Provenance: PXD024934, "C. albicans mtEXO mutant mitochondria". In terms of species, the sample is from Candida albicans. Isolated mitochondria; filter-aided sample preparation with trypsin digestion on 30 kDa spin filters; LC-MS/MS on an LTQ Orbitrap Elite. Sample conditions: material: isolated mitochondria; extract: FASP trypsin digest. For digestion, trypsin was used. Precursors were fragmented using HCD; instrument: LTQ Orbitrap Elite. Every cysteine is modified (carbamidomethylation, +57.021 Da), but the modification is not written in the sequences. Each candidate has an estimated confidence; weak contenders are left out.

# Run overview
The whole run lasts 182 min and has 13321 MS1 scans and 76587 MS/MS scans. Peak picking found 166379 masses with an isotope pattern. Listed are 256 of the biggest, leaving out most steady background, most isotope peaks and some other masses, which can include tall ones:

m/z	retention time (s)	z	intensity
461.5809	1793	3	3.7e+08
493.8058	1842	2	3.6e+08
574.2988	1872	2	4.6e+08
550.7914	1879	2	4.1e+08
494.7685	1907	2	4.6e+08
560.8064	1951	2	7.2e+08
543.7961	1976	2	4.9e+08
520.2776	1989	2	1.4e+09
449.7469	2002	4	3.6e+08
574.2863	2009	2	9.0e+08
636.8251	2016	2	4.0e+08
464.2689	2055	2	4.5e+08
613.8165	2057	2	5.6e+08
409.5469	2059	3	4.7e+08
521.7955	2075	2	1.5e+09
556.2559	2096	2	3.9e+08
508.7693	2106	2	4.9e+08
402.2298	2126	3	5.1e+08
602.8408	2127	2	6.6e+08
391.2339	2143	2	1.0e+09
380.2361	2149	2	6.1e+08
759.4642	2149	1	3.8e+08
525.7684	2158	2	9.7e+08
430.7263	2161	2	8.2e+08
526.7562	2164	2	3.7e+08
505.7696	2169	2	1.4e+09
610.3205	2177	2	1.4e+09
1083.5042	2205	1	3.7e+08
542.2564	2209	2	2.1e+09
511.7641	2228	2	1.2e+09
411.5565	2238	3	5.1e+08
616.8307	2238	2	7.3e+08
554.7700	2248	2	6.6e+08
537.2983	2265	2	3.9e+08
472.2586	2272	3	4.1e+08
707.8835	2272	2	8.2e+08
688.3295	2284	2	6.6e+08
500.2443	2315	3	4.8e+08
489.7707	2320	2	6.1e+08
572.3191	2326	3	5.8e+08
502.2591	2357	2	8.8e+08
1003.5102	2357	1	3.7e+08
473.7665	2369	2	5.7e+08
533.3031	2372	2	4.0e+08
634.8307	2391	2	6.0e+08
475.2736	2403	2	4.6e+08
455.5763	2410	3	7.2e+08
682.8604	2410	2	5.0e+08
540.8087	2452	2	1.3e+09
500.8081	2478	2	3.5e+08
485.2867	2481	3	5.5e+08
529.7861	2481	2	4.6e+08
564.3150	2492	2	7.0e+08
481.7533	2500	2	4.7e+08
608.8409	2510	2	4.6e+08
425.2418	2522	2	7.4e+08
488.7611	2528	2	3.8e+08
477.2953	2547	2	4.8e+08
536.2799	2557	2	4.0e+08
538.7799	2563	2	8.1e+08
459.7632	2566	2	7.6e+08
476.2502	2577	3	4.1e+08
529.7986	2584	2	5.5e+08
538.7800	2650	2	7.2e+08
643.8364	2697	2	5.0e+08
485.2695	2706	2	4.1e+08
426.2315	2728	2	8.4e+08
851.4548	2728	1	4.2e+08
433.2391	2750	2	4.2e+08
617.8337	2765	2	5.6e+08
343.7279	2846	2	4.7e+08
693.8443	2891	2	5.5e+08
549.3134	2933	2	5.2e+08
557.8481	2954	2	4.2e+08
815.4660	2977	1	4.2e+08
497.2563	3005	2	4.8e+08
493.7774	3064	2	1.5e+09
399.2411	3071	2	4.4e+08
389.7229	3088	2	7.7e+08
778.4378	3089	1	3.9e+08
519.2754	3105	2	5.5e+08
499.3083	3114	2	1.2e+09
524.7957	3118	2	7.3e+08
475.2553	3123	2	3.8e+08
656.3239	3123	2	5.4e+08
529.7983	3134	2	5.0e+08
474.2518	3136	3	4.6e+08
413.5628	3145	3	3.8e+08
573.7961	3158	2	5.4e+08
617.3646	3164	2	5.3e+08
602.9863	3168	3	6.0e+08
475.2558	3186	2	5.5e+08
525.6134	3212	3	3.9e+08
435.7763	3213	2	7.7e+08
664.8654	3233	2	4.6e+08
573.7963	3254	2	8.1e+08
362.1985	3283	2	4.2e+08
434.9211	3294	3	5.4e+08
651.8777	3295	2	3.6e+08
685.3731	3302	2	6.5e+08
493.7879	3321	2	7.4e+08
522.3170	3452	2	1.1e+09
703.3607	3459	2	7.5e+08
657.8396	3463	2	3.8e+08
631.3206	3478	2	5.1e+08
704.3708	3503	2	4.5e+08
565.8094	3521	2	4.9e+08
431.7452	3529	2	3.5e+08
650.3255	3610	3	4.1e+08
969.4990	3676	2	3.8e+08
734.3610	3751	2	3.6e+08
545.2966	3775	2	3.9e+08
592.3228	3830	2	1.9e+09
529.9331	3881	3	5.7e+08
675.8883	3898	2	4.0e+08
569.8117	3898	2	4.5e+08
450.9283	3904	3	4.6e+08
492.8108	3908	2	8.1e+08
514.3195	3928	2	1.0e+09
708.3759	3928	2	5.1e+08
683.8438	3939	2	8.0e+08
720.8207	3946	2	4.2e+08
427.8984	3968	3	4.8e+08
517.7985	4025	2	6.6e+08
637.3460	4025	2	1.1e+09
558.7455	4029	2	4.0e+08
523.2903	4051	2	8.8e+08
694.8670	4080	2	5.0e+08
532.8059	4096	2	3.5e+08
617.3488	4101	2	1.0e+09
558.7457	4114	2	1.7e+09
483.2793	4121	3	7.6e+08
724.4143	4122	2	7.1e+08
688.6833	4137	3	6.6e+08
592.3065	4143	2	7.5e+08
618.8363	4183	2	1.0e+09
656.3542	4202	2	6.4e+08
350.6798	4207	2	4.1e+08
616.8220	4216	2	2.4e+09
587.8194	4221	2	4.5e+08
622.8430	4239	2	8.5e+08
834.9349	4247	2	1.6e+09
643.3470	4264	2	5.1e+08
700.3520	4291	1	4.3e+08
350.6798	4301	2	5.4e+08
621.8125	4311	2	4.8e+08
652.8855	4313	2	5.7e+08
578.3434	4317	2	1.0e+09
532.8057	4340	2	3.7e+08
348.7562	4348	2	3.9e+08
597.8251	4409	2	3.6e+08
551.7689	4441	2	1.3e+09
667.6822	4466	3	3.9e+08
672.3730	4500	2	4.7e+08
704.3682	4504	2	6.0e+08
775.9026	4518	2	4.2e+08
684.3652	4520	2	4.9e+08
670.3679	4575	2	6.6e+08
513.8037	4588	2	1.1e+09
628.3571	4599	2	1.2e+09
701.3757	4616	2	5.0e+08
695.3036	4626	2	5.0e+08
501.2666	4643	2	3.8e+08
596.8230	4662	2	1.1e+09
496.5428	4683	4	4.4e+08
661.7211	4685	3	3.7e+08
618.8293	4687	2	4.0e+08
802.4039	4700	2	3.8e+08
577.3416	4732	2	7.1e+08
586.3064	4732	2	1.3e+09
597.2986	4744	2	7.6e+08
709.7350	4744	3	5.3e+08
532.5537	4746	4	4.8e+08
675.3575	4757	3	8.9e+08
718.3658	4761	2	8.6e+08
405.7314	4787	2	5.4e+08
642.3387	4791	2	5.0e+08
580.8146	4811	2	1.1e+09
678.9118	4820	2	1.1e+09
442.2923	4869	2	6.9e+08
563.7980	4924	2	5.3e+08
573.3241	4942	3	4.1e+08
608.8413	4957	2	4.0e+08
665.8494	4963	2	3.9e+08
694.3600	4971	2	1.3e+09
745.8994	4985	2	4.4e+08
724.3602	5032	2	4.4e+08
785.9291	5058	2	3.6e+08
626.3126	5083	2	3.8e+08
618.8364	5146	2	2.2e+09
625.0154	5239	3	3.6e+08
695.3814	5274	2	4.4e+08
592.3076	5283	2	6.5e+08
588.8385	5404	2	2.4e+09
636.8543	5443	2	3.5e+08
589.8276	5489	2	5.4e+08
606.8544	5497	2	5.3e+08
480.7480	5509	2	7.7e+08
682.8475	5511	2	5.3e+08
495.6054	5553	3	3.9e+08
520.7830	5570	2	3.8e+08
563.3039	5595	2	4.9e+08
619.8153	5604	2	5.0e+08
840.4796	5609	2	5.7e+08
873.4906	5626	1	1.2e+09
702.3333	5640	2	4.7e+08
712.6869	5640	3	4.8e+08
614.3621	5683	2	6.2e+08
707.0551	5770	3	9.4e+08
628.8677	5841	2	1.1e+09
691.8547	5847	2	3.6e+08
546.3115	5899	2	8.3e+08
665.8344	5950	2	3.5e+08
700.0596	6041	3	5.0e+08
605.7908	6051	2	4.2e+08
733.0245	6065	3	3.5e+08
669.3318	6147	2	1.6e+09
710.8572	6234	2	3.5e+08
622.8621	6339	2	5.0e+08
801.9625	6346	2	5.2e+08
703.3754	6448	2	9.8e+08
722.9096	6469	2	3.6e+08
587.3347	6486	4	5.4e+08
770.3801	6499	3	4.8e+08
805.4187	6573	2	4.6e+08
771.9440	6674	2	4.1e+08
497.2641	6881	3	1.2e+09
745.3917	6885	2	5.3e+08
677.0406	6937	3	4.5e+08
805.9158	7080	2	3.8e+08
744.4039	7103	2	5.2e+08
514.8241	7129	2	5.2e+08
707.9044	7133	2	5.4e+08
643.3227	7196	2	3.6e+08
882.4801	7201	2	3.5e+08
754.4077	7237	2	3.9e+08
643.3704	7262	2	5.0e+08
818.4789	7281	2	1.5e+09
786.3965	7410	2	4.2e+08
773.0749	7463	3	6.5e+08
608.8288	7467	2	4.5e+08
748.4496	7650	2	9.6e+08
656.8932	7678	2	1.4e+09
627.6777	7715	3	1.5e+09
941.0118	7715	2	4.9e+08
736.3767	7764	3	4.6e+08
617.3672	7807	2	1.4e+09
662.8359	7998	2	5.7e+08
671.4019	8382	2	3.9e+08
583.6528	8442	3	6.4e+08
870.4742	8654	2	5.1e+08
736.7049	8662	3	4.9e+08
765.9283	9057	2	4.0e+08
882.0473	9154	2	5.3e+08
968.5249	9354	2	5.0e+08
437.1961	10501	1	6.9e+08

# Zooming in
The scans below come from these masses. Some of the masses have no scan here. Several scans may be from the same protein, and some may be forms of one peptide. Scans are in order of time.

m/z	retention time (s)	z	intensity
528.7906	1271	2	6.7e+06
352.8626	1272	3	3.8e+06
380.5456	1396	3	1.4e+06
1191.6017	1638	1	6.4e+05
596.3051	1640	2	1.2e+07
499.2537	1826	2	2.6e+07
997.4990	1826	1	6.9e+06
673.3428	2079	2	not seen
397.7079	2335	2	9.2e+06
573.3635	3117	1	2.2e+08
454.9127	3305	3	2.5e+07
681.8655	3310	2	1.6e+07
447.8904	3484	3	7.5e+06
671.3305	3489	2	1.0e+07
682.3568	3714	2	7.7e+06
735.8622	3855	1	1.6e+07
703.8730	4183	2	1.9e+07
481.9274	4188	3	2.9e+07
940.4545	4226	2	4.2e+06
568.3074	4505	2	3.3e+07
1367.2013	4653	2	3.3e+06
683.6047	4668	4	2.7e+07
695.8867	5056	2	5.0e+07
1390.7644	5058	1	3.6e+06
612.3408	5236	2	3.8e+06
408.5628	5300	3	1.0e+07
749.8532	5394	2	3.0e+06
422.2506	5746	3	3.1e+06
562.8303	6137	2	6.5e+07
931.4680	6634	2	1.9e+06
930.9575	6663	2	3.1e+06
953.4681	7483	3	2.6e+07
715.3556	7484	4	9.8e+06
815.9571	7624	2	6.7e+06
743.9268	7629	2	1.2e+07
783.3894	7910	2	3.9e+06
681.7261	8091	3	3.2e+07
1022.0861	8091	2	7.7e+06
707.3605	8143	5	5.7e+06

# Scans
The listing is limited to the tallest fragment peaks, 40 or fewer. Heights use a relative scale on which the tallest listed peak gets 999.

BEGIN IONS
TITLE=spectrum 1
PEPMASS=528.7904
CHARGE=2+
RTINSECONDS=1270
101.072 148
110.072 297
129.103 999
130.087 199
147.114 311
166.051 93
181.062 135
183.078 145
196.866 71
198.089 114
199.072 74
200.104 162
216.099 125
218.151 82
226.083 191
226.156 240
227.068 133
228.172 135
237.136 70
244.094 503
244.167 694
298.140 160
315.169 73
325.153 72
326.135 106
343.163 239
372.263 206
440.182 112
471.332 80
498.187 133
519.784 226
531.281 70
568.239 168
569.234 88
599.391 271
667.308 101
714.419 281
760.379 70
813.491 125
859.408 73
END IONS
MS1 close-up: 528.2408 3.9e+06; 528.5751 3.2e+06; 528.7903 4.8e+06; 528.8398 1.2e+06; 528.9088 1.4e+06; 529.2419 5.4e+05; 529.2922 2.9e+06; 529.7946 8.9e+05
Proposed peptides:
1. QDVDGAVKPK	0.99
Protein: Arf3p (ARF3, A0A1D8PJ64)
Peak annotations:
101.072	a1
129.103	y1-H2O
130.087	y1-NH3
147.114	y1
216.099	a2
226.083	b2-H2O
226.156	y2-H2O
227.068	b2-NH3
228.172	internal VK
244.094	b2
244.167	y2
315.169	a3
325.153	b3-H2O
326.135	b3-NH3
343.163	b3
372.263	y3
440.182	b4-H2O
471.332	y4
498.187	b5-NH3
519.784	parent-H2O++
568.239	b6-H2O
599.391	y6
667.308	b7-H2O
714.419	y7
813.491	y8

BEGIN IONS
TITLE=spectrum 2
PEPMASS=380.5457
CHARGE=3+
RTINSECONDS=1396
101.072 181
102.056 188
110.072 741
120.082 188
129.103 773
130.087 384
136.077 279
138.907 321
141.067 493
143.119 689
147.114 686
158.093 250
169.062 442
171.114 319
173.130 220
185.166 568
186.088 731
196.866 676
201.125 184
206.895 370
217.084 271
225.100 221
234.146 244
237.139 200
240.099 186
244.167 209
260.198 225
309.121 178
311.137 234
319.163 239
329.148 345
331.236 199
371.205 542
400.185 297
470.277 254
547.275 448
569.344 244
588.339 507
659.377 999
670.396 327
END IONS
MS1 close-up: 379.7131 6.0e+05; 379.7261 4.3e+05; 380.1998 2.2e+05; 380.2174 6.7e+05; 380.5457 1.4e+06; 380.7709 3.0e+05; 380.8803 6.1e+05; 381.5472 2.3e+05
Proposed peptides:
1. ANANVTVVHSK	0.99
Protein: C-1-tetrahydrofolate synthase, cytoplasmic (MIS11, Q59SM8)
Peak annotations:
110.072	imm H
129.103	y1-H2O
130.087	y1-NH3
147.114	y1
158.093	a2
169.062	b2-NH3
186.088	b2
234.146	y2
240.099	b3-NH3
371.205	y3
470.277	y4
569.344	y5
670.396	y6

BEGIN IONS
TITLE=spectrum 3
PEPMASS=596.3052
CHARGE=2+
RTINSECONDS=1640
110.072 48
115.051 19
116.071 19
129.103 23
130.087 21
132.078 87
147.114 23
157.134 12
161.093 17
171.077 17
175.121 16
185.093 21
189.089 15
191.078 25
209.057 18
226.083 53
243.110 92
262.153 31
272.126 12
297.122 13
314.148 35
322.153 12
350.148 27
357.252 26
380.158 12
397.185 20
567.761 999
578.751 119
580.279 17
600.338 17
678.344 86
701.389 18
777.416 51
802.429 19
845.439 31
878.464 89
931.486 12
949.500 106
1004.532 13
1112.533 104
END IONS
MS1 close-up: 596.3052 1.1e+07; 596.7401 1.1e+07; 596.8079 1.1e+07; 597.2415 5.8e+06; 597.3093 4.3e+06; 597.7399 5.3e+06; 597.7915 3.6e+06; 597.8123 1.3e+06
Proposed peptides:
1. NQATVVSTESR	0.99
Protein: Eukaryotic mitochondrial regulator family protein (FOB64_005125, A0A8H6BVC1)
Peak annotations:
175.121	y1
226.083	b2-NH3
243.110	b2
262.153	y2
297.122	b3-NH3
314.148	b3
397.185	b4-H2O
678.344	y6
777.416	y7
878.464	y8
931.486	y9-H2O
949.500	y9

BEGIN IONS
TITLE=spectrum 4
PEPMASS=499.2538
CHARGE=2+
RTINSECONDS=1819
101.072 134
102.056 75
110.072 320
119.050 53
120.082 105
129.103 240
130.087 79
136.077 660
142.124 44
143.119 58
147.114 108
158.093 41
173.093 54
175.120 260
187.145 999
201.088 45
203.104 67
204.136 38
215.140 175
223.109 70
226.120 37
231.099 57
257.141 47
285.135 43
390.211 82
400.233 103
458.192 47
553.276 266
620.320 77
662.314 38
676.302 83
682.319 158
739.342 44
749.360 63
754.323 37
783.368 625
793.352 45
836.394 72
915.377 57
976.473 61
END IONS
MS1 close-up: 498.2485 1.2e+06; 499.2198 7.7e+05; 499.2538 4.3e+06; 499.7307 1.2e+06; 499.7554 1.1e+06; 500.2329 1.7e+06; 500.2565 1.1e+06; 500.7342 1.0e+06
Proposed peptides:
1. TLTEYSQR	0.99
Protein: Large ribosomal subunit protein mL43 (MRPL51, Q5A3J1)
Peak annotations:
101.072	imm Q
102.056	imm E
136.077	imm Y
158.093	y1-NH3
175.120	y1
187.145	a2
203.104	internal TE-CO
215.140	b2
231.099	internal TE
390.211	y3
553.276	y4
682.319	y5
783.368	y6

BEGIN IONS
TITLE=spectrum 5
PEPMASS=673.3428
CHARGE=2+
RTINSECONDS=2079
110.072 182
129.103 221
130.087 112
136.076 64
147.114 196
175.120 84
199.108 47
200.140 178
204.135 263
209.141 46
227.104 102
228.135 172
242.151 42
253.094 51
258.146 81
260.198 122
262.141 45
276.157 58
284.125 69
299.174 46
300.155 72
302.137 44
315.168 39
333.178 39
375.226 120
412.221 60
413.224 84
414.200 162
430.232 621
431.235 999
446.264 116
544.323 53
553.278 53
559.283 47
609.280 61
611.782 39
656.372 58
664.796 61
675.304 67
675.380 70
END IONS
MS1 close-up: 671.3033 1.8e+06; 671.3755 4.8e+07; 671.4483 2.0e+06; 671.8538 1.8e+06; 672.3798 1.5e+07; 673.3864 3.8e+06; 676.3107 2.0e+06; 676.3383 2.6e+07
Proposed peptides:
1. LDHNQSYIVEK	0.90
Protein: DUF676 domain-containing protein (CAALFM_C204830WA, A0A1D8PH95)
Peak annotations:
110.072	imm H
129.103	y1-H2O
130.087	y1-NH3
136.076	imm Y
147.114	y1
258.146	y2-H2O
276.157	y2
375.226	y3
559.283	y9++

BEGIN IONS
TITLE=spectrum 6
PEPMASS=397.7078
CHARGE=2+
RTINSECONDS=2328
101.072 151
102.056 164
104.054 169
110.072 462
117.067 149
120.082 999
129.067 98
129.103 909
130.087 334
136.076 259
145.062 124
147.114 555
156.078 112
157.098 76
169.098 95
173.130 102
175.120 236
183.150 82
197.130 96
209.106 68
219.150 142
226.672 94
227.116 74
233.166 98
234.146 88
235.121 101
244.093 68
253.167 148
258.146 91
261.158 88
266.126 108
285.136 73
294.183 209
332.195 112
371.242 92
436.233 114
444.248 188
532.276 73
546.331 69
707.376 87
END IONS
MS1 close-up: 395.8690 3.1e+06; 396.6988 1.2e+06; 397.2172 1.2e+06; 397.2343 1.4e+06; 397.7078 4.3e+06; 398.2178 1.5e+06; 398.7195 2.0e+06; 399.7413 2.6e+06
Proposed peptides:
1. SGNELFK	0.95
Protein: Large ribosomal subunit protein mL43 (MRPL51, Q5A3J1)
Peak annotations:
102.056	imm E
117.067	a2
120.082	imm F
129.103	y1-H2O
130.087	y1-NH3
145.062	b2
147.114	y1
294.183	y2
707.376	y6

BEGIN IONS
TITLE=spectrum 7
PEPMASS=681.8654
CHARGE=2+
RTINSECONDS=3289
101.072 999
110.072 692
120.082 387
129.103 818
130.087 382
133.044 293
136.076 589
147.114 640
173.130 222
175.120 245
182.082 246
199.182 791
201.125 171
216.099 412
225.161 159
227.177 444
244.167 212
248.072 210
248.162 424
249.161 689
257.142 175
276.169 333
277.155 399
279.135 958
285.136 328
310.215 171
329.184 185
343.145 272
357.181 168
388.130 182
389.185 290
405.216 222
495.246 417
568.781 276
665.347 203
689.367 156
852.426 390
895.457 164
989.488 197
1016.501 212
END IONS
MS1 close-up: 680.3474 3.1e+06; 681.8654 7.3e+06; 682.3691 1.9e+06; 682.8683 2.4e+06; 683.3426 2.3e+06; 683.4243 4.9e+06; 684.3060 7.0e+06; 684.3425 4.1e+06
Proposed peptides:
1. LIFHYNNNVTK	0.99
Protein: Large ribosomal subunit protein mL43 (MRPL51, Q5A3J1)
Peak annotations:
110.072	imm H
120.082	imm F
129.103	y1-H2O
130.087	y1-NH3
136.076	imm Y
147.114	y1
173.130	internal VT-CO
199.182	a2
201.125	internal VT
227.177	b2
248.162	y2
257.142	internal FH-CO
285.136	internal FH
495.246	y8++
568.781	y9++
689.367	y6
852.426	y7
989.488	y8
1016.501	b8

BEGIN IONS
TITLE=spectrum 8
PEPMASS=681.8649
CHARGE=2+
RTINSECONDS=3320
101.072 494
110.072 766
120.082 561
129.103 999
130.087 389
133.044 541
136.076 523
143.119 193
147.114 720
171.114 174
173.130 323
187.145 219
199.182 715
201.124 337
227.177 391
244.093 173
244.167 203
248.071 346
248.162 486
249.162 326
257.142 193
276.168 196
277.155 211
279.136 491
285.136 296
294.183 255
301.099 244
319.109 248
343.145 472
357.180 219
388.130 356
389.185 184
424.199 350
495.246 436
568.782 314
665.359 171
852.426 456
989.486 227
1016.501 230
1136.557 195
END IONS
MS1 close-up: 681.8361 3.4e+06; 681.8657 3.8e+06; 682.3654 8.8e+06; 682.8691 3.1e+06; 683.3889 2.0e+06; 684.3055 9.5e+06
The same precursor as scan 7. The peaks in common include scan 7's b2, b8, y1, y2, y7, y8, y8++ and y9++.
Proposed peptides:
1. LIFHYNNNVTK	0.99
Protein: Large ribosomal subunit protein mL43 (MRPL51, Q5A3J1)
Peak annotations:
110.072	imm H
120.082	imm F
129.103	y1-H2O
130.087	y1-NH3
136.076	imm Y
147.114	y1
173.130	internal VT-CO
199.182	a2
201.124	internal VT
227.177	b2
248.162	y2
257.142	internal FH-CO
285.136	internal FH
495.246	y8++
568.782	y9++
852.426	y7
989.486	y8
1016.501	b8
1136.557	y9

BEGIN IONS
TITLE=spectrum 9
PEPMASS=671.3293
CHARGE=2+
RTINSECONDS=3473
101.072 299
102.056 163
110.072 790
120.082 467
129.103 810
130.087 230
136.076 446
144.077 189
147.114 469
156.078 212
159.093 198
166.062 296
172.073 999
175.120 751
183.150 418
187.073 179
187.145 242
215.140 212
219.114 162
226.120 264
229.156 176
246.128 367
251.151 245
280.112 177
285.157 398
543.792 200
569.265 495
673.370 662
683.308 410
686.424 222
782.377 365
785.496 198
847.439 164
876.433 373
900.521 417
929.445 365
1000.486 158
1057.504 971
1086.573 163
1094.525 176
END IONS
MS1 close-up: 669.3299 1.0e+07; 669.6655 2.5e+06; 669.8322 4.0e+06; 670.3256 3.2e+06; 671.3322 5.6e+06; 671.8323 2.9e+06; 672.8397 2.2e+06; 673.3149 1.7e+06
Proposed peptides:
1. NGIGAFVNPCHR	0.99
Protein: Large ribosomal subunit protein mL43 (MRPL51, Q5A3J1)
Peak annotations:
110.072	imm H
120.082	imm F
144.077	a2
172.073	b2
175.120	y1
219.114	internal AF
285.157	b3
569.265	y4
683.308	y5
782.377	y6
929.445	y7
1000.486	y8
1057.504	y9

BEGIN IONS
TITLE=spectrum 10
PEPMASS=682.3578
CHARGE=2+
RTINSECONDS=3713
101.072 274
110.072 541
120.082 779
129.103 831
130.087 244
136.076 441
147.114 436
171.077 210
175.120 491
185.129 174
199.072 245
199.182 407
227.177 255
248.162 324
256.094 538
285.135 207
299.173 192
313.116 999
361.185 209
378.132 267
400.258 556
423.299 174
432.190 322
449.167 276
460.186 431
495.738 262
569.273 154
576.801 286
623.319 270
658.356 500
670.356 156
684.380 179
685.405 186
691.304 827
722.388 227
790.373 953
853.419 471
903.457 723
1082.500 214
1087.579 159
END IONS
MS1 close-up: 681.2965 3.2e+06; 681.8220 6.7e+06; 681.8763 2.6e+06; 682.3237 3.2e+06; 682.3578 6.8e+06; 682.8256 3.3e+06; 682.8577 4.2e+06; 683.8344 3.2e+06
Compared with scan 7, the neutral mass is about 0.98 Da heavier. The peaks in common include scan 7's b2, y1 and y2. Shifted by that mass, divided by the ion's charge: scan 7's y8++ to 495.738, y9++ to 569.273.
Proposed peptides:
1. LIFHYNN(+0.98)NVTK	0.60
2. LIFHYN(+0.98)NNVTK	0.20
3. LIFHYNNN(+0.98)VTK	0.10
Protein: Large ribosomal subunit protein mL43 (MRPL51, Q5A3J1)
Peak annotations, assuming the first:
110.072	imm H
120.082	imm F
129.103	y1-H2O
130.087	y1-NH3
136.076	imm Y
147.114	y1
199.182	a2
227.177	b2
248.162	y2
495.738	y8++
569.273	y9++

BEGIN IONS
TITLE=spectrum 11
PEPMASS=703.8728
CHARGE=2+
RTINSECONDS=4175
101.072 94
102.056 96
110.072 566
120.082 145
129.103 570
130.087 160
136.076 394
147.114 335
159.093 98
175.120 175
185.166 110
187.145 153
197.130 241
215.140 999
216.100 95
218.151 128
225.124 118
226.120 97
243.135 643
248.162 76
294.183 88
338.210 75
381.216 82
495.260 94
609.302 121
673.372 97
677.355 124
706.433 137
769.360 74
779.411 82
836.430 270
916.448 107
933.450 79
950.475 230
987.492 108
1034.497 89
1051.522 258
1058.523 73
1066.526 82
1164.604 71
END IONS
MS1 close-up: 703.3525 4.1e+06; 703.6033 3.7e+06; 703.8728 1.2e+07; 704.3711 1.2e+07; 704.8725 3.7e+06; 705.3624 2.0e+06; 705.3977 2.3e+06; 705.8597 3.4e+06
Proposed peptides:
1. ELLTNGGLNNYAK	0.99
Protein: Large ribosomal subunit protein mL43 (MRPL51, Q5A3J1)
Peak annotations:
102.056	a1
129.103	y1-H2O
130.087	y1-NH3
136.076	imm Y
147.114	y1
215.140	a2
216.100	internal TN
218.151	y2
225.124	b2-H2O
243.135	b2
338.210	b3-H2O
381.216	y3
495.260	y4
609.302	y5
779.411	y7
836.430	y8
933.450	y9-NH3
950.475	y9
1034.497	y10-NH3
1051.522	y10
1164.604	y11

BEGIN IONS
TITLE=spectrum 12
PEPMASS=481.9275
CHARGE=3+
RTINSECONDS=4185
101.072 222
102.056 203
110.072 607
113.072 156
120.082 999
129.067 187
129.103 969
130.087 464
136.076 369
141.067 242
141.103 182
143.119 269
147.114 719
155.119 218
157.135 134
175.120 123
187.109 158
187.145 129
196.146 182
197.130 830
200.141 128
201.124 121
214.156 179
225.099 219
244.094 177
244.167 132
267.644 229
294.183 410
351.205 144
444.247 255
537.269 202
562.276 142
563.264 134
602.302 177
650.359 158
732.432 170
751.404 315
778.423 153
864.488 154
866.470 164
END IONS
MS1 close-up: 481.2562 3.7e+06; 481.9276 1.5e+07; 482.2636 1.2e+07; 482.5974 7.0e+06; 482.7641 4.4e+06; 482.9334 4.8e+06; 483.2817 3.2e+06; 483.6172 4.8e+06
Proposed peptides:
1. KGGEPLFLPCTPK	0.65
Protein: C-1-tetrahydrofolate synthase, cytoplasmic (MIS11, Q59SM8), if the peptide is right
Peak annotations:
102.056	imm E
113.072	b3-H2O++
120.082	imm F
129.103	y1-H2O
130.087	y1-NH3
147.114	y1
244.094	internal GGE
244.167	y2
602.302	y5

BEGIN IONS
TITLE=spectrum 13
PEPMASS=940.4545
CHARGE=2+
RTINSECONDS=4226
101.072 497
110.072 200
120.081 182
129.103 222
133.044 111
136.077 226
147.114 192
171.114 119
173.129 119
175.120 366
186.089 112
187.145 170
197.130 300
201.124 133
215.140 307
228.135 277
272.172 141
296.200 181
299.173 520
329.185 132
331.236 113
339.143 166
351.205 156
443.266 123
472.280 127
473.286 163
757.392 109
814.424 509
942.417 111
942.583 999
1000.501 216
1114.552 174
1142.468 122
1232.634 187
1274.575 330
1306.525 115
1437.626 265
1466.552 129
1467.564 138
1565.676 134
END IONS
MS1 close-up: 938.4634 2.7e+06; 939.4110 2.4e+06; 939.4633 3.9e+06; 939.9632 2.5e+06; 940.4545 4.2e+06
Proposed peptides:
1. ITVQYCNWGGSSTHLR as its M+1 isotope	0.99
Protein: Large ribosomal subunit protein mL43 (MRPL51, Q5A3J1)
Peak annotations:
101.072	imm Q
110.072	imm H
133.044	imm C(cam)
136.077	imm Y
175.120	y1
187.145	a2
197.130	b2-H2O
215.140	b2
296.200	b3-H2O
329.185	internal TVQ
757.392	y7
814.424	y8
1000.501	y9
1114.552	y10
1274.575	y11
1437.626	y12
1565.676	y13

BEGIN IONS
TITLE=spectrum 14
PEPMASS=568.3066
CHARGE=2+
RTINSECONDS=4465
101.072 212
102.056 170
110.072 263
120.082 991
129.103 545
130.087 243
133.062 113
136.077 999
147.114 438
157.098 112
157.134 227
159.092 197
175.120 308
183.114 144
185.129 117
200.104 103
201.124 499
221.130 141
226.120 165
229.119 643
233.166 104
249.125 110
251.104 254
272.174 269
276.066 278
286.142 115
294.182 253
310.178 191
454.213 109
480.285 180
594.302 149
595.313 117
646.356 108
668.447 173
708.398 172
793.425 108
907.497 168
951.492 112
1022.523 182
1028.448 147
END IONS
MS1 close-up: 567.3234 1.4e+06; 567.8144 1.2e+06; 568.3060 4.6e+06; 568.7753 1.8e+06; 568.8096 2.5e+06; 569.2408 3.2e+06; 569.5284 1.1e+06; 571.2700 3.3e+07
Proposed peptides:
1. IDAQLDGLYK	0.99
Protein: Eukaryotic mitochondrial regulator family protein (FOB64_005125, A0A8H6BVC1)
Peak annotations:
101.072	imm Q
129.103	y1-H2O
130.087	y1-NH3
136.077	imm Y
147.114	y1
201.124	a2
229.119	b2
286.142	internal LDG
310.178	y2
480.285	y4
595.313	y5
708.398	y6
907.497	y8
1022.523	y9

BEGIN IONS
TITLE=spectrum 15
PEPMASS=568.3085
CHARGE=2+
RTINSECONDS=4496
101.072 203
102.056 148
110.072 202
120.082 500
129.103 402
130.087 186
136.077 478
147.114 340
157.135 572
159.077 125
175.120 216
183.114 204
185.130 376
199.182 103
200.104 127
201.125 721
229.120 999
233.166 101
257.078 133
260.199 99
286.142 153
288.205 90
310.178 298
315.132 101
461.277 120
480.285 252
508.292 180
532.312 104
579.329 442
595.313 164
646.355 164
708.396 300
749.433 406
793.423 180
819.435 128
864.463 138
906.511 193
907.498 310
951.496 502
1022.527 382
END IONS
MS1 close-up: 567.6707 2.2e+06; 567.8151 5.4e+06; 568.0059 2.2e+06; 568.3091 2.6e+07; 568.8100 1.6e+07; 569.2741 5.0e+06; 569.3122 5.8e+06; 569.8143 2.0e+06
The same precursor as scan 14. The peaks in common include scan 14's b2, y1, y2, y4, y5, y6, y8 and y9.
Proposed peptides:
1. IDAQLDGLYK	0.99
Protein: Eukaryotic mitochondrial regulator family protein (FOB64_005125, A0A8H6BVC1)
Peak annotations:
101.072	imm Q
129.103	y1-H2O
130.087	y1-NH3
136.077	imm Y
147.114	y1
200.104	internal AQ
201.125	a2
229.120	b2
286.142	internal LDG
310.178	y2
315.132	internal DAQ
480.285	y4
595.313	y5
708.396	y6
819.435	y7-NH3
907.498	y8
1022.527	y9

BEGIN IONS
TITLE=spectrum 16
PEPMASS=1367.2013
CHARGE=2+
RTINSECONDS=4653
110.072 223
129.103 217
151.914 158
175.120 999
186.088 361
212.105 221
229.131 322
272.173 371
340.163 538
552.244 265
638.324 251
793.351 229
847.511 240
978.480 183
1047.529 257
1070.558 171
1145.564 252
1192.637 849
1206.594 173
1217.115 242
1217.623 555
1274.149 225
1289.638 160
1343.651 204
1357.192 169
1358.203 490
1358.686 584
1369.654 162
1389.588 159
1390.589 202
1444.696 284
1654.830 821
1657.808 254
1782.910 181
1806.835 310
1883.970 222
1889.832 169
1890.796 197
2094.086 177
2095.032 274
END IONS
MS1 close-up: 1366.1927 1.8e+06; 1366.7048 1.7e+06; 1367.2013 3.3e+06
Proposed peptides:
1. ANLPNQPDVKPLTHVENMQTTIDR as its M+2 isotope	0.85
Protein: Eukaryotic mitochondrial regulator family protein (FOB64_005125, A0A8H6BVC1)
Peak annotations:
110.072	imm H
175.120	y1
186.088	b2
340.163	internal PNQ
552.244	internal PNQPD
638.324	b6
978.480	y8
1047.529	y18++
1206.594	y10
1217.115	y21++
1217.623	y21++ iso1
1343.651	y11
1357.192	parent-H2O++
1444.696	y12
1654.830	y14
1782.910	y15
2094.086	y18

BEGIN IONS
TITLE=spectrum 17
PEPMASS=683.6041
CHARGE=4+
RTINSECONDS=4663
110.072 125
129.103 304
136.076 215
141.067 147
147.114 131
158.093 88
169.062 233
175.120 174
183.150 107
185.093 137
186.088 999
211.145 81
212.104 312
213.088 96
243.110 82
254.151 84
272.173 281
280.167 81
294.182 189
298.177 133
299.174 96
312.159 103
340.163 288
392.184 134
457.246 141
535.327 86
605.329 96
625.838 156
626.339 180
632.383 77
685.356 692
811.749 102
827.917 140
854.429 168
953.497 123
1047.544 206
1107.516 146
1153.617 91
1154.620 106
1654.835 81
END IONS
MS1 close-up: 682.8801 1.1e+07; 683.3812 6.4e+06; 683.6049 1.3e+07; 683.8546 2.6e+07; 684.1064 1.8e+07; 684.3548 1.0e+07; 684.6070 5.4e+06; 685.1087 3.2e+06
Proposed peptides:
1. ANLPNQPDVKPLTHVENMQTTIDR	0.90
Protein: Eukaryotic mitochondrial regulator family protein (FOB64_005125, A0A8H6BVC1)
Peak annotations:
110.072	imm H
158.093	a2
169.062	b2-NH3
175.120	y1
186.088	b2
299.174	b3
312.159	internal PDV
340.163	internal PNQ
605.329	y5
811.749	y21+++
827.917	y14++
1047.544	y18++
1107.516	y9
1654.835	y14

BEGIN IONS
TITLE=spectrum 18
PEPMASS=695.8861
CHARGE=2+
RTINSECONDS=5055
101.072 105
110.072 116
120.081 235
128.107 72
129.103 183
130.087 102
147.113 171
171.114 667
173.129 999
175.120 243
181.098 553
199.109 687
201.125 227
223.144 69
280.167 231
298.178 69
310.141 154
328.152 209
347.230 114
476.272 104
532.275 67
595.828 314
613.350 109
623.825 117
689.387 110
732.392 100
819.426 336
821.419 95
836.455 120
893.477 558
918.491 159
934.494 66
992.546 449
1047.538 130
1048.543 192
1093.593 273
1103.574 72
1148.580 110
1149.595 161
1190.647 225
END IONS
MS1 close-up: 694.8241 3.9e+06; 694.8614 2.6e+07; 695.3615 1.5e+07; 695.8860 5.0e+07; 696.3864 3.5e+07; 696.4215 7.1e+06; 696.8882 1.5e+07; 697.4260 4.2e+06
Proposed peptides:
1. TVPTVGFNVETVK	0.99
Protein: Arf3p (ARF3, A0A1D8PJ64)
Peak annotations:
120.081	imm F
129.103	y1-H2O
130.087	y1-NH3
147.113	y1
171.114	internal PT-CO
173.129	a2
181.098	internal PT-H2O
199.109	internal PT
201.125	b2
280.167	b3-H2O
298.178	b3
347.230	y3
476.272	y4
595.828	y11++
689.387	y6
819.426	y7-NH3
836.455	y7
893.477	y8
992.546	y9
1093.593	y10
1190.647	y11
Probable second peptide in the scan: AAPTEVSSILEDR (2+, m/z 694.36): y1 175.120, y4 532.275, y6 732.392, y8 918.491, y9 1047.538, y10 1148.580

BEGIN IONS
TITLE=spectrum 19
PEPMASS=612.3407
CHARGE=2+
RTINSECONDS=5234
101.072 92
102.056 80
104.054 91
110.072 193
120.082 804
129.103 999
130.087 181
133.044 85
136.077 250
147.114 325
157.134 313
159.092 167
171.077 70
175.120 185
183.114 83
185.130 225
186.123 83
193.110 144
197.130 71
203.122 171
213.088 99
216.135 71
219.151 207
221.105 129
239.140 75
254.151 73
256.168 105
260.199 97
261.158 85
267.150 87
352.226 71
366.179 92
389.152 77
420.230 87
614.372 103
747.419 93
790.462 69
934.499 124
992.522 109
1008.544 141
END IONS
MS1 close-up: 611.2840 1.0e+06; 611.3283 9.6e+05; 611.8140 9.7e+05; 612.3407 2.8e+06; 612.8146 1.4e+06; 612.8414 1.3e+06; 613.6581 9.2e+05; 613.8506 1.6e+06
Proposed peptides:
1. SKPDIFFEIK	0.90
Protein: Large ribosomal subunit protein mL43 (MRPL51, Q5A3J1)
Peak annotations:
102.056	imm E
120.082	imm F
129.103	y1-H2O
130.087	y1-NH3
147.114	y1
216.135	b2
260.199	y2
1008.544	y8

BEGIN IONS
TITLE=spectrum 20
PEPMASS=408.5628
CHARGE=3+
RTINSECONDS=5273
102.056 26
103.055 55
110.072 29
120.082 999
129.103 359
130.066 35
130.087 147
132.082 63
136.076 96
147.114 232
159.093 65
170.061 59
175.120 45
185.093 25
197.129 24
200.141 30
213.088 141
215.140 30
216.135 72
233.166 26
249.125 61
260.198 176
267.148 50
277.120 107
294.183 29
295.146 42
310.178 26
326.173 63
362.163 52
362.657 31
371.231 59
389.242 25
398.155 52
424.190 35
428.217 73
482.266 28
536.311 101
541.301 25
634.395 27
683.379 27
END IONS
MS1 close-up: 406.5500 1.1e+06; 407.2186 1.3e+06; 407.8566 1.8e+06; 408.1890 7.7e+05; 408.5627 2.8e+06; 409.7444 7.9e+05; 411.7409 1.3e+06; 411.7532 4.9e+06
The same neutral mass as scan 19, at another charge. Shared peaks include scan 19's b2, y1 and y2.
Proposed peptides:
1. SKPDIFFEIK	0.99
Protein: Large ribosomal subunit protein mL43 (MRPL51, Q5A3J1)
Peak annotations:
102.056	imm E
120.082	imm F
129.103	y1-H2O
130.087	y1-NH3
147.114	y1
185.093	internal PD-CO
213.088	internal PD
216.135	b2
249.125	internal FE-CO
260.198	y2
267.148	internal FF-CO
277.120	internal FE
295.146	internal FF
326.173	internal PDI
371.231	y3-H2O
389.242	y3
424.190	internal FFE
428.217	b4
536.311	y4
541.301	b5
683.379	y5

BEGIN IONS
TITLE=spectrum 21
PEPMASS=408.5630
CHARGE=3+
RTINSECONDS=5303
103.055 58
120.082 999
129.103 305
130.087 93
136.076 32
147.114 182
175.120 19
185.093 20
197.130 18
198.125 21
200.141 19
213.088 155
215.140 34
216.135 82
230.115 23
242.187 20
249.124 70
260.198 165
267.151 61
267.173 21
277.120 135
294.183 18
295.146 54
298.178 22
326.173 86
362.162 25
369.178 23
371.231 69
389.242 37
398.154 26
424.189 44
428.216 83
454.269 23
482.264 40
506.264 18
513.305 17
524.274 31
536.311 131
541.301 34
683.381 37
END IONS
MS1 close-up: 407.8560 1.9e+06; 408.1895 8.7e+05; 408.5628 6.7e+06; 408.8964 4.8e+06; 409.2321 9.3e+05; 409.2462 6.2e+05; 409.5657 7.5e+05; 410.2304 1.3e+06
Same neutral mass as scan 19, in a different charge state. Recurring here: scan 19's b2, y1 and y2.
Proposed peptides:
1. SKPDIFFEIK	0.99
Protein: Large ribosomal subunit protein mL43 (MRPL51, Q5A3J1)
Peak annotations:
120.082	imm F
129.103	y1-H2O
130.087	y1-NH3
147.114	y1
185.093	internal PD-CO
198.125	b2-H2O
213.088	internal PD
216.135	b2
242.187	y2-H2O
249.124	internal FE-CO
260.198	y2
267.151	internal FF-CO
277.120	internal FE
295.146	internal FF
326.173	internal PDI
371.231	y3-H2O
389.242	y3
424.189	internal FFE
428.216	b4
454.269	internal KPDI
513.305	a5
524.274	b5-NH3
536.311	y4
541.301	b5
683.381	y5

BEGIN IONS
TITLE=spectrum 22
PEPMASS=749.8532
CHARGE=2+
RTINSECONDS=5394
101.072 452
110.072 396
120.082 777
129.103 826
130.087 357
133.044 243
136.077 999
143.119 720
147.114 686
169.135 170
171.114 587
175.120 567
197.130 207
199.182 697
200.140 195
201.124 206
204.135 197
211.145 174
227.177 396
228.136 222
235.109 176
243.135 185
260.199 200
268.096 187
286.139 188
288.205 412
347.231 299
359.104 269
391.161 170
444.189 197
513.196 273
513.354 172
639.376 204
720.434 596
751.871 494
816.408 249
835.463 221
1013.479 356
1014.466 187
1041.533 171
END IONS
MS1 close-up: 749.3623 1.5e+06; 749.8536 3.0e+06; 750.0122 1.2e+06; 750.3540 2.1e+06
Proposed peptides:
1. VADSCMDPYLSLK	0.99
Protein: Vacuolar protein sorting-associated protein 35 (VPS35, Q59T42)
Peak annotations:
129.103	y1-H2O
130.087	y1-NH3
133.044	imm C(cam)
136.077	imm Y
143.119	a2
147.114	y1
171.114	b2
260.199	y2
286.139	b3
347.231	y3
720.434	y6
835.463	y7

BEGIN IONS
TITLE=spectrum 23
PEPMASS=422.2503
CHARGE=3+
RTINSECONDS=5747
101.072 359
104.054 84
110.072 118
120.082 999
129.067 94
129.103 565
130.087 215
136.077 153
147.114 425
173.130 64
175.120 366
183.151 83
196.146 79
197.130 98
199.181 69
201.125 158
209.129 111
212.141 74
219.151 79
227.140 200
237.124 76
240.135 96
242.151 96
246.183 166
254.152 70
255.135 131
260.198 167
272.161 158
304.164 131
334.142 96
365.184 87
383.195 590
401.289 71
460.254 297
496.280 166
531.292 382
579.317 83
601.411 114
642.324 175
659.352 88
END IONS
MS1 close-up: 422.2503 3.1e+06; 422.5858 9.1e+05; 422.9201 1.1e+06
Proposed peptides: none found

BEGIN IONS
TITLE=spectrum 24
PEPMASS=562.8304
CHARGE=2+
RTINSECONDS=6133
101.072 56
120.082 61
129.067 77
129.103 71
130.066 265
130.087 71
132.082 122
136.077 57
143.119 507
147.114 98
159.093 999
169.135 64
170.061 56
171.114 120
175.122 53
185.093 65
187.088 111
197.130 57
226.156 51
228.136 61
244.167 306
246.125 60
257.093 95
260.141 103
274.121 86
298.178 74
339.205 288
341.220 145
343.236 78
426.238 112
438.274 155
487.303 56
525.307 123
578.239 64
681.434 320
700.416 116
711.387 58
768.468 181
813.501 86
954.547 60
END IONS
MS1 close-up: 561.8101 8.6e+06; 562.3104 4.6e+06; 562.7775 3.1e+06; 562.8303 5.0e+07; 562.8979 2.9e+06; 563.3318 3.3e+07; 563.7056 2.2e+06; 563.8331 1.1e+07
Proposed peptides:
1. GIWSPLQVPK	0.99
Protein: Large ribosomal subunit protein mL43 (MRPL51, Q5A3J1)
Peak annotations:
101.072	imm Q
129.103	y1-H2O
130.087	y1-NH3
143.119	a2
147.114	y1
159.093	imm W
169.135	internal VP-CO
171.114	b2
185.093	internal SP
197.130	internal VP
226.156	y2-H2O
228.136	internal QV
244.167	y2
246.125	internal WS-CO
274.121	internal WS
298.178	internal SPL
339.205	internal PLQ
341.220	y6++
343.236	y3
426.238	internal SPLQ
438.274	internal PLQV
681.434	y6
768.468	y7
954.547	y8

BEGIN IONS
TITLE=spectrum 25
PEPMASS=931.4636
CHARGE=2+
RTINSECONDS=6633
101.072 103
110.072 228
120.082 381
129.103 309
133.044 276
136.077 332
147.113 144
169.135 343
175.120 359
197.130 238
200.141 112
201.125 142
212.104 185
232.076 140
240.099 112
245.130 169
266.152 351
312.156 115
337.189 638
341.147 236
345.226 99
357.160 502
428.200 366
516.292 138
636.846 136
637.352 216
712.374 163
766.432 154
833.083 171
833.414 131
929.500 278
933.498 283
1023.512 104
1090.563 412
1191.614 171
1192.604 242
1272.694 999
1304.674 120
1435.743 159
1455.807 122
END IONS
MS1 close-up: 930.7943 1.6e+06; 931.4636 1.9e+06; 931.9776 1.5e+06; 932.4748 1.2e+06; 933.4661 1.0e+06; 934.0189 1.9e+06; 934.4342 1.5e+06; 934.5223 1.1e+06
Proposed peptides:
1. TDPNELTPEEITQFAR as its M+1 isotope	0.70
Protein: C-1-tetrahydrofolate synthase, cytoplasmic (MIS11, Q59SM8), if the peptide is right
Peak annotations:
101.072	imm Q
120.082	imm F
175.120	y1
1090.563	y9
1191.614	y10
1304.674	y11

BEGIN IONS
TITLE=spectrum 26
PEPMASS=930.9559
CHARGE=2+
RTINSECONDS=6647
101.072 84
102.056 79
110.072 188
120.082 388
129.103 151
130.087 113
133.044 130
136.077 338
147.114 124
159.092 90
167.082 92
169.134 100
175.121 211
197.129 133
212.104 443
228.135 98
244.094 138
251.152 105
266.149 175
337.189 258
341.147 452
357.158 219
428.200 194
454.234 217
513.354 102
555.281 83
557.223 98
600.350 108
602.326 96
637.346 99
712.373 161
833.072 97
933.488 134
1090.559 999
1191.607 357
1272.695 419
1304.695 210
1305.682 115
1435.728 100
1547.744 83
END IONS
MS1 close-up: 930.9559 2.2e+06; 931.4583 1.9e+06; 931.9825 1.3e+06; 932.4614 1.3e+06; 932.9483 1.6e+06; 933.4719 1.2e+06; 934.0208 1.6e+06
Proposed peptides:
1. TDPNELTPEEITQFAR	0.90
Protein: C-1-tetrahydrofolate synthase, cytoplasmic (MIS11, Q59SM8)
Peak annotations:
101.072	imm Q
102.056	imm E
120.082	imm F
175.121	y1
341.147	internal PNE
454.234	internal PNEL
555.281	internal PNELT
557.223	b5
1090.559	y9
1191.607	y10
1304.695	y11

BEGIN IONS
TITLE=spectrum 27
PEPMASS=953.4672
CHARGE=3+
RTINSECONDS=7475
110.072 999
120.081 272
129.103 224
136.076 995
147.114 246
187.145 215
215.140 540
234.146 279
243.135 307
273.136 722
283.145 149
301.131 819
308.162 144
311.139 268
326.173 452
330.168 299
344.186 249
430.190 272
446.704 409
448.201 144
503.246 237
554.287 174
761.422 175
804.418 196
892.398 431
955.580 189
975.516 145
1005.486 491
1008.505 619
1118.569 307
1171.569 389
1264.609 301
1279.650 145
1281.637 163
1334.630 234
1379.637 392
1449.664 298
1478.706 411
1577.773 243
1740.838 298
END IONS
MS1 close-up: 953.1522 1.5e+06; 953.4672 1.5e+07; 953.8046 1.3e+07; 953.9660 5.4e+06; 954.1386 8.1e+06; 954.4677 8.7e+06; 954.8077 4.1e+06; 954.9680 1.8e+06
Proposed peptides:
1. HYFTGTNALIYVVDSSDVDRLEESK	0.99
Protein: Arf3p (ARF3, A0A1D8PJ64)
Peak annotations:
110.072	imm H
120.081	imm F
129.103	y1-H2O
136.076	imm Y
147.114	y1
215.140	internal LE-CO
234.146	y2
243.135	internal LE
273.136	a2
283.145	internal YF-CO
301.131	b2
311.139	internal YF
430.190	b3-H2O
446.704	b8++
448.201	b3
503.246	b9++
761.422	y6
892.398	b8
975.516	y8
1005.486	b9
1118.569	b10
1264.609	y11
1279.650	y23++
1281.637	b11
1379.637	y12
1478.706	y13
1577.773	y14
1740.838	y15

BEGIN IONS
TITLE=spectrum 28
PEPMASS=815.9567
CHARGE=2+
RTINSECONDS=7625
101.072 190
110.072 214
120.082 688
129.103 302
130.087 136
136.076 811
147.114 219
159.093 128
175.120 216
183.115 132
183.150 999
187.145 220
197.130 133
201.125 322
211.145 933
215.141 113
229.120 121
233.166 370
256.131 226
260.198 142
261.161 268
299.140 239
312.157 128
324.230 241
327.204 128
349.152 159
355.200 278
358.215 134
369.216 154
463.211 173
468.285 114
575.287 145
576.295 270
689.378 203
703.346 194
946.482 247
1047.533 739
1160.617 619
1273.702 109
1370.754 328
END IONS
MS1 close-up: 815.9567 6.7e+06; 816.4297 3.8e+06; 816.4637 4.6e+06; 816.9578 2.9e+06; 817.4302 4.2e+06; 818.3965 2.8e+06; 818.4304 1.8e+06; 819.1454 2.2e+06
Proposed peptides:
1. IFPIITEQIIQCR	0.99
Protein: Vacuolar protein sorting-associated protein 35 (VPS35, Q59T42)
Peak annotations:
101.072	imm Q
120.082	imm F
175.120	y1
233.166	a2
261.161	b2
324.230	internal PII
358.215	b3
463.211	y3
576.295	y4
689.378	y5
946.482	y7
1047.533	y8
1160.617	y9
1273.702	y10
1370.754	y11

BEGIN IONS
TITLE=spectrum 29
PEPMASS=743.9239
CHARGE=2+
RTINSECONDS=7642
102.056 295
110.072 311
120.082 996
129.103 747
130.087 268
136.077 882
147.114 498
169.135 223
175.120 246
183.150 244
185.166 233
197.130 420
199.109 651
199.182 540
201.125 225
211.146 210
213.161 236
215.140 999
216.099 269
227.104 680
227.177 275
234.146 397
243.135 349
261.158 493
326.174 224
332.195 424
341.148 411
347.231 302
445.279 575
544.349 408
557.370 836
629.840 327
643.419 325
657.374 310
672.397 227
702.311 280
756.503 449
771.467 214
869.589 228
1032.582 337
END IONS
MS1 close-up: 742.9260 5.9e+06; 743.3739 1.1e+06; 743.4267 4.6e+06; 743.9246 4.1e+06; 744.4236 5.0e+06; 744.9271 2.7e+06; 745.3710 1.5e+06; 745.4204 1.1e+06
Proposed peptides:
1. ELTNCLLVVLANK	0.99
Protein: Arf3p (ARF3, A0A1D8PJ64)
Peak annotations:
102.056	a1
129.103	y1-H2O
130.087	y1-NH3
147.114	y1
215.140	a2
243.135	b2
261.158	y2
326.174	b3-H2O
332.195	y3
445.279	y4
544.349	y5
643.419	y6
756.503	y7
869.589	y8
Probable second peptide in the scan: LLPENFVDPILSK (2+, m/z 742.92): b2 227.177, y2 234.146, y3 347.231, y5 557.370, y6 672.397, y7 771.467, y9 1032.582

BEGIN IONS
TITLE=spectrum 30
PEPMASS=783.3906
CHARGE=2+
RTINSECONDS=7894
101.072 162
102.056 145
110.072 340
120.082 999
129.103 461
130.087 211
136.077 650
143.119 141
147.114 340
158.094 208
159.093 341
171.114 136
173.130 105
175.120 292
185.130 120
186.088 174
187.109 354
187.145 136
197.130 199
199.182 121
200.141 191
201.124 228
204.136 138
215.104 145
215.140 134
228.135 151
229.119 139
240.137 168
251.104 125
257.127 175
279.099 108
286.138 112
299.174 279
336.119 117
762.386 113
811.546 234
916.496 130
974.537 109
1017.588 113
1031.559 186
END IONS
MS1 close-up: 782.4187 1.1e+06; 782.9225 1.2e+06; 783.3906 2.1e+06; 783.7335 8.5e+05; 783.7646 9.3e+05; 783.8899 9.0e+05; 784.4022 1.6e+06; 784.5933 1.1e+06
Proposed peptides:
1. DVDGFGPFNVGELAK as its M+1 isotope	0.75
Protein: C-1-tetrahydrofolate synthase, cytoplasmic (MIS11, Q59SM8), if the peptide is right
Peak annotations:
102.056	imm E
120.082	imm F
129.103	y1-H2O
130.087	y1-NH3
147.114	y1
187.109	a2
200.141	y2-H2O
201.124	y2-NH3
215.104	b2
286.138	internal VGE
974.537	y9
1031.559	y10

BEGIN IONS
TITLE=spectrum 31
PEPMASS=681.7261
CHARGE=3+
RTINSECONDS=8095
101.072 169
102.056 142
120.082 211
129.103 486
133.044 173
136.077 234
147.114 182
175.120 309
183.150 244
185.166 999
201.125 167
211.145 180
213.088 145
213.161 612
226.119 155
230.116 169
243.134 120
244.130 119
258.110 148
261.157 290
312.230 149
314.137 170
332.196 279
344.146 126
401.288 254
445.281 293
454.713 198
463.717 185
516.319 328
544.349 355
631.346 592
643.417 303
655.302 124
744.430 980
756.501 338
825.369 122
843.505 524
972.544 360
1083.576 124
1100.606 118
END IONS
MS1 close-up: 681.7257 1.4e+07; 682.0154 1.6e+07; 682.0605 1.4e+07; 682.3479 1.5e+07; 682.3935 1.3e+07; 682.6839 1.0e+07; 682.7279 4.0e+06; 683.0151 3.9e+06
Compared with scan 29, the neutral mass is about 556.32 Da heavier. The peaks in common include that scan's y1, y2, y3, y4, y5, y6 and y7.
Proposed peptides:
1. IVTDKELTNCLLVVLANK	0.90
Protein: Arf3p (ARF3, A0A1D8PJ64)
Peak annotations:
102.056	imm E
129.103	y1-H2O
133.044	imm C(cam)
147.114	y1
185.166	a2
213.161	b2
244.130	y2-NH3
261.157	y2
312.230	internal LVV
332.196	y3
445.281	y4
544.349	y5
643.417	y6
756.501	y7
Probable second peptide in the scan: TPDLGGNSTTQEVIDDIIR (3+, m/z 682.01): y1 175.120, b3 314.137, y3 401.288, y4 516.319, y5 631.346, y6 744.430, y7 843.505, y8 972.544, y9 1100.606

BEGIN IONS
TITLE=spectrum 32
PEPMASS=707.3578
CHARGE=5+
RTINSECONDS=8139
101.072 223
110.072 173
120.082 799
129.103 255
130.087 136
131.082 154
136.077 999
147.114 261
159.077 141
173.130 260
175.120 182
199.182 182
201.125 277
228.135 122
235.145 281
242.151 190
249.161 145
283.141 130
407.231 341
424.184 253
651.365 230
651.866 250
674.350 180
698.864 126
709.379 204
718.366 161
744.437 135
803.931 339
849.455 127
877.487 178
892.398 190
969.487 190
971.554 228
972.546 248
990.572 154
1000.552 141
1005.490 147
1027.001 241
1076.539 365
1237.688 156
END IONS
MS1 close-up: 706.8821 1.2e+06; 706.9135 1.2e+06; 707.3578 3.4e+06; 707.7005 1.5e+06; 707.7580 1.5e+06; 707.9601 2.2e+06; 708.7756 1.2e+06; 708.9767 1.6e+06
Proposed peptides:
1. HYFTGTNALIYVVDSSDVDRLEESKQELFR as its M+1 isotope	0.60
Protein: Arf3p (ARF3, A0A1D8PJ64), if the peptide is right
Peak annotations:
101.072	imm Q
110.072	imm H
120.082	imm F
136.077	imm Y
175.120	y1
709.379	y11-NH3++
892.398	b8
969.487	y16++
1005.490	b9
1027.001	y17++
1076.539	y18++

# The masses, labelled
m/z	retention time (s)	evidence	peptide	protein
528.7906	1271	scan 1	QDVDGAVKPK	ARF3
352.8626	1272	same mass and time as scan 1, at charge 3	QDVDGAVKPK	ARF3
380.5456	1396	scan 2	ANANVTVVHSK	MIS11
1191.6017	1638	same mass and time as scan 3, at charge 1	NQATVVSTESR	Eukaryotic mitochondrial regulator family protein (A0A8H6BVC1)
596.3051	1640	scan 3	NQATVVSTESR	Eukaryotic mitochondrial regulator family protein (A0A8H6BVC1)
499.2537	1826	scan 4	TLTEYSQR	MRPL51
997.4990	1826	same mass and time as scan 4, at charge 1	TLTEYSQR	MRPL51
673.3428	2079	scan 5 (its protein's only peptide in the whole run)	LDHNQSYIVEK	DUF676 domain-containing protein (A0A1D8PH95) (rests on one peptide)
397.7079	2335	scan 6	SGNELFK	MRPL51
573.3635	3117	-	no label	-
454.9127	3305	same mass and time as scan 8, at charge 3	LIFHYNNNVTK	MRPL51
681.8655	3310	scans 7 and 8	LIFHYNNNVTK	MRPL51
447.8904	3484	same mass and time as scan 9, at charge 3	NGIGAFVNPCHR	MRPL51
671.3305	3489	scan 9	NGIGAFVNPCHR	MRPL51
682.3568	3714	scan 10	LIFHYNN(+0.98)NVTK (site uncertain)	MRPL51
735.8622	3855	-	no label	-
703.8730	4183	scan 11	ELLTNGGLNNYAK	MRPL51
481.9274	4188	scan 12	KGGEPLFLPCTPK (uncertain)	MIS11, if the peptide is right
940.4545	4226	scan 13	ITVQYCNWGGSSTHLR as its M+1 isotope	MRPL51
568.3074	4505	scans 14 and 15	IDAQLDGLYK	Eukaryotic mitochondrial regulator family protein (A0A8H6BVC1)
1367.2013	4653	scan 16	ANLPNQPDVKPLTHVENMQTTIDR as its M+2 isotope	Eukaryotic mitochondrial regulator family protein (A0A8H6BVC1)
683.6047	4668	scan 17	ANLPNQPDVKPLTHVENMQTTIDR	Eukaryotic mitochondrial regulator family protein (A0A8H6BVC1)
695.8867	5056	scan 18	TVPTVGFNVETVK	ARF3
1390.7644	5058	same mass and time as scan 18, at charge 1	TVPTVGFNVETVK	ARF3
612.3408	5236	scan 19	SKPDIFFEIK	MRPL51
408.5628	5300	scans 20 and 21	SKPDIFFEIK	MRPL51
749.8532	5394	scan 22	VADSCMDPYLSLK	VPS35
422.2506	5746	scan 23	no label	-
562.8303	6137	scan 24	GIWSPLQVPK	MRPL51
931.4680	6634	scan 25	TDPNELTPEEITQFAR as its M+1 isotope (uncertain)	MIS11, if the peptide is right
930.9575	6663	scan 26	TDPNELTPEEITQFAR	MIS11
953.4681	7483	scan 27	HYFTGTNALIYVVDSSDVDRLEESK	ARF3
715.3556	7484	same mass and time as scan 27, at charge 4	HYFTGTNALIYVVDSSDVDRLEESK	ARF3
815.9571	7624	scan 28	IFPIITEQIIQCR	VPS35
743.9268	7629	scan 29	ELTNCLLVVLANK	ARF3
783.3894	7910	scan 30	DVDGFGPFNVGELAK as its M+1 isotope (uncertain)	MIS11, if the peptide is right
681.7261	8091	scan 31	IVTDKELTNCLLVVLANK	ARF3
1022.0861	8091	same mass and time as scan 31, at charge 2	IVTDKELTNCLLVVLANK	ARF3
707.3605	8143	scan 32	HYFTGTNALIYVVDSSDVDRLEESKQELFR as its M+1 isotope (uncertain)	ARF3, if the peptide is right

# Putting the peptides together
- Scans 1, 18, 27, 29 and 31: 5 peptides of Arf3p (ARF3, A0A1D8PJ64). These scans cover residues 41-53, 76-100 and 106-133 of its 175 residues. Scan 32 may belong here too.
- Scans 2 and 26: 2 peptides of C-1-tetrahydrofolate synthase, cytoplasmic (MIS11, Q59SM8). These scans cover residues 185-195 and 504-519 of its 946 residues. Scans 12, 25 and 30 may belong here too.
- Scans 3, 14, 15, 16 and 17: 3 peptides of Eukaryotic mitochondrial regulator family protein (FOB64_005125, A0A8H6BVC1). These scans cover residues 443-476 and 488-498 of its 533 residues.
- Scans 4, 6, 7, 8, 9, 10, 11, 13, 19, 20, 21 and 24: 8 peptides of Large ribosomal subunit protein mL43 (MRPL51, Q5A3J1). These scans cover residues 14-64, 72-82, 97-111 and 125-134 of its 140 residues.
- Scans 22 and 28: 2 peptides of Vacuolar protein sorting-associated protein 35 (VPS35, Q59T42). These scans cover residues 266-278 and 841-853 of its 944 residues.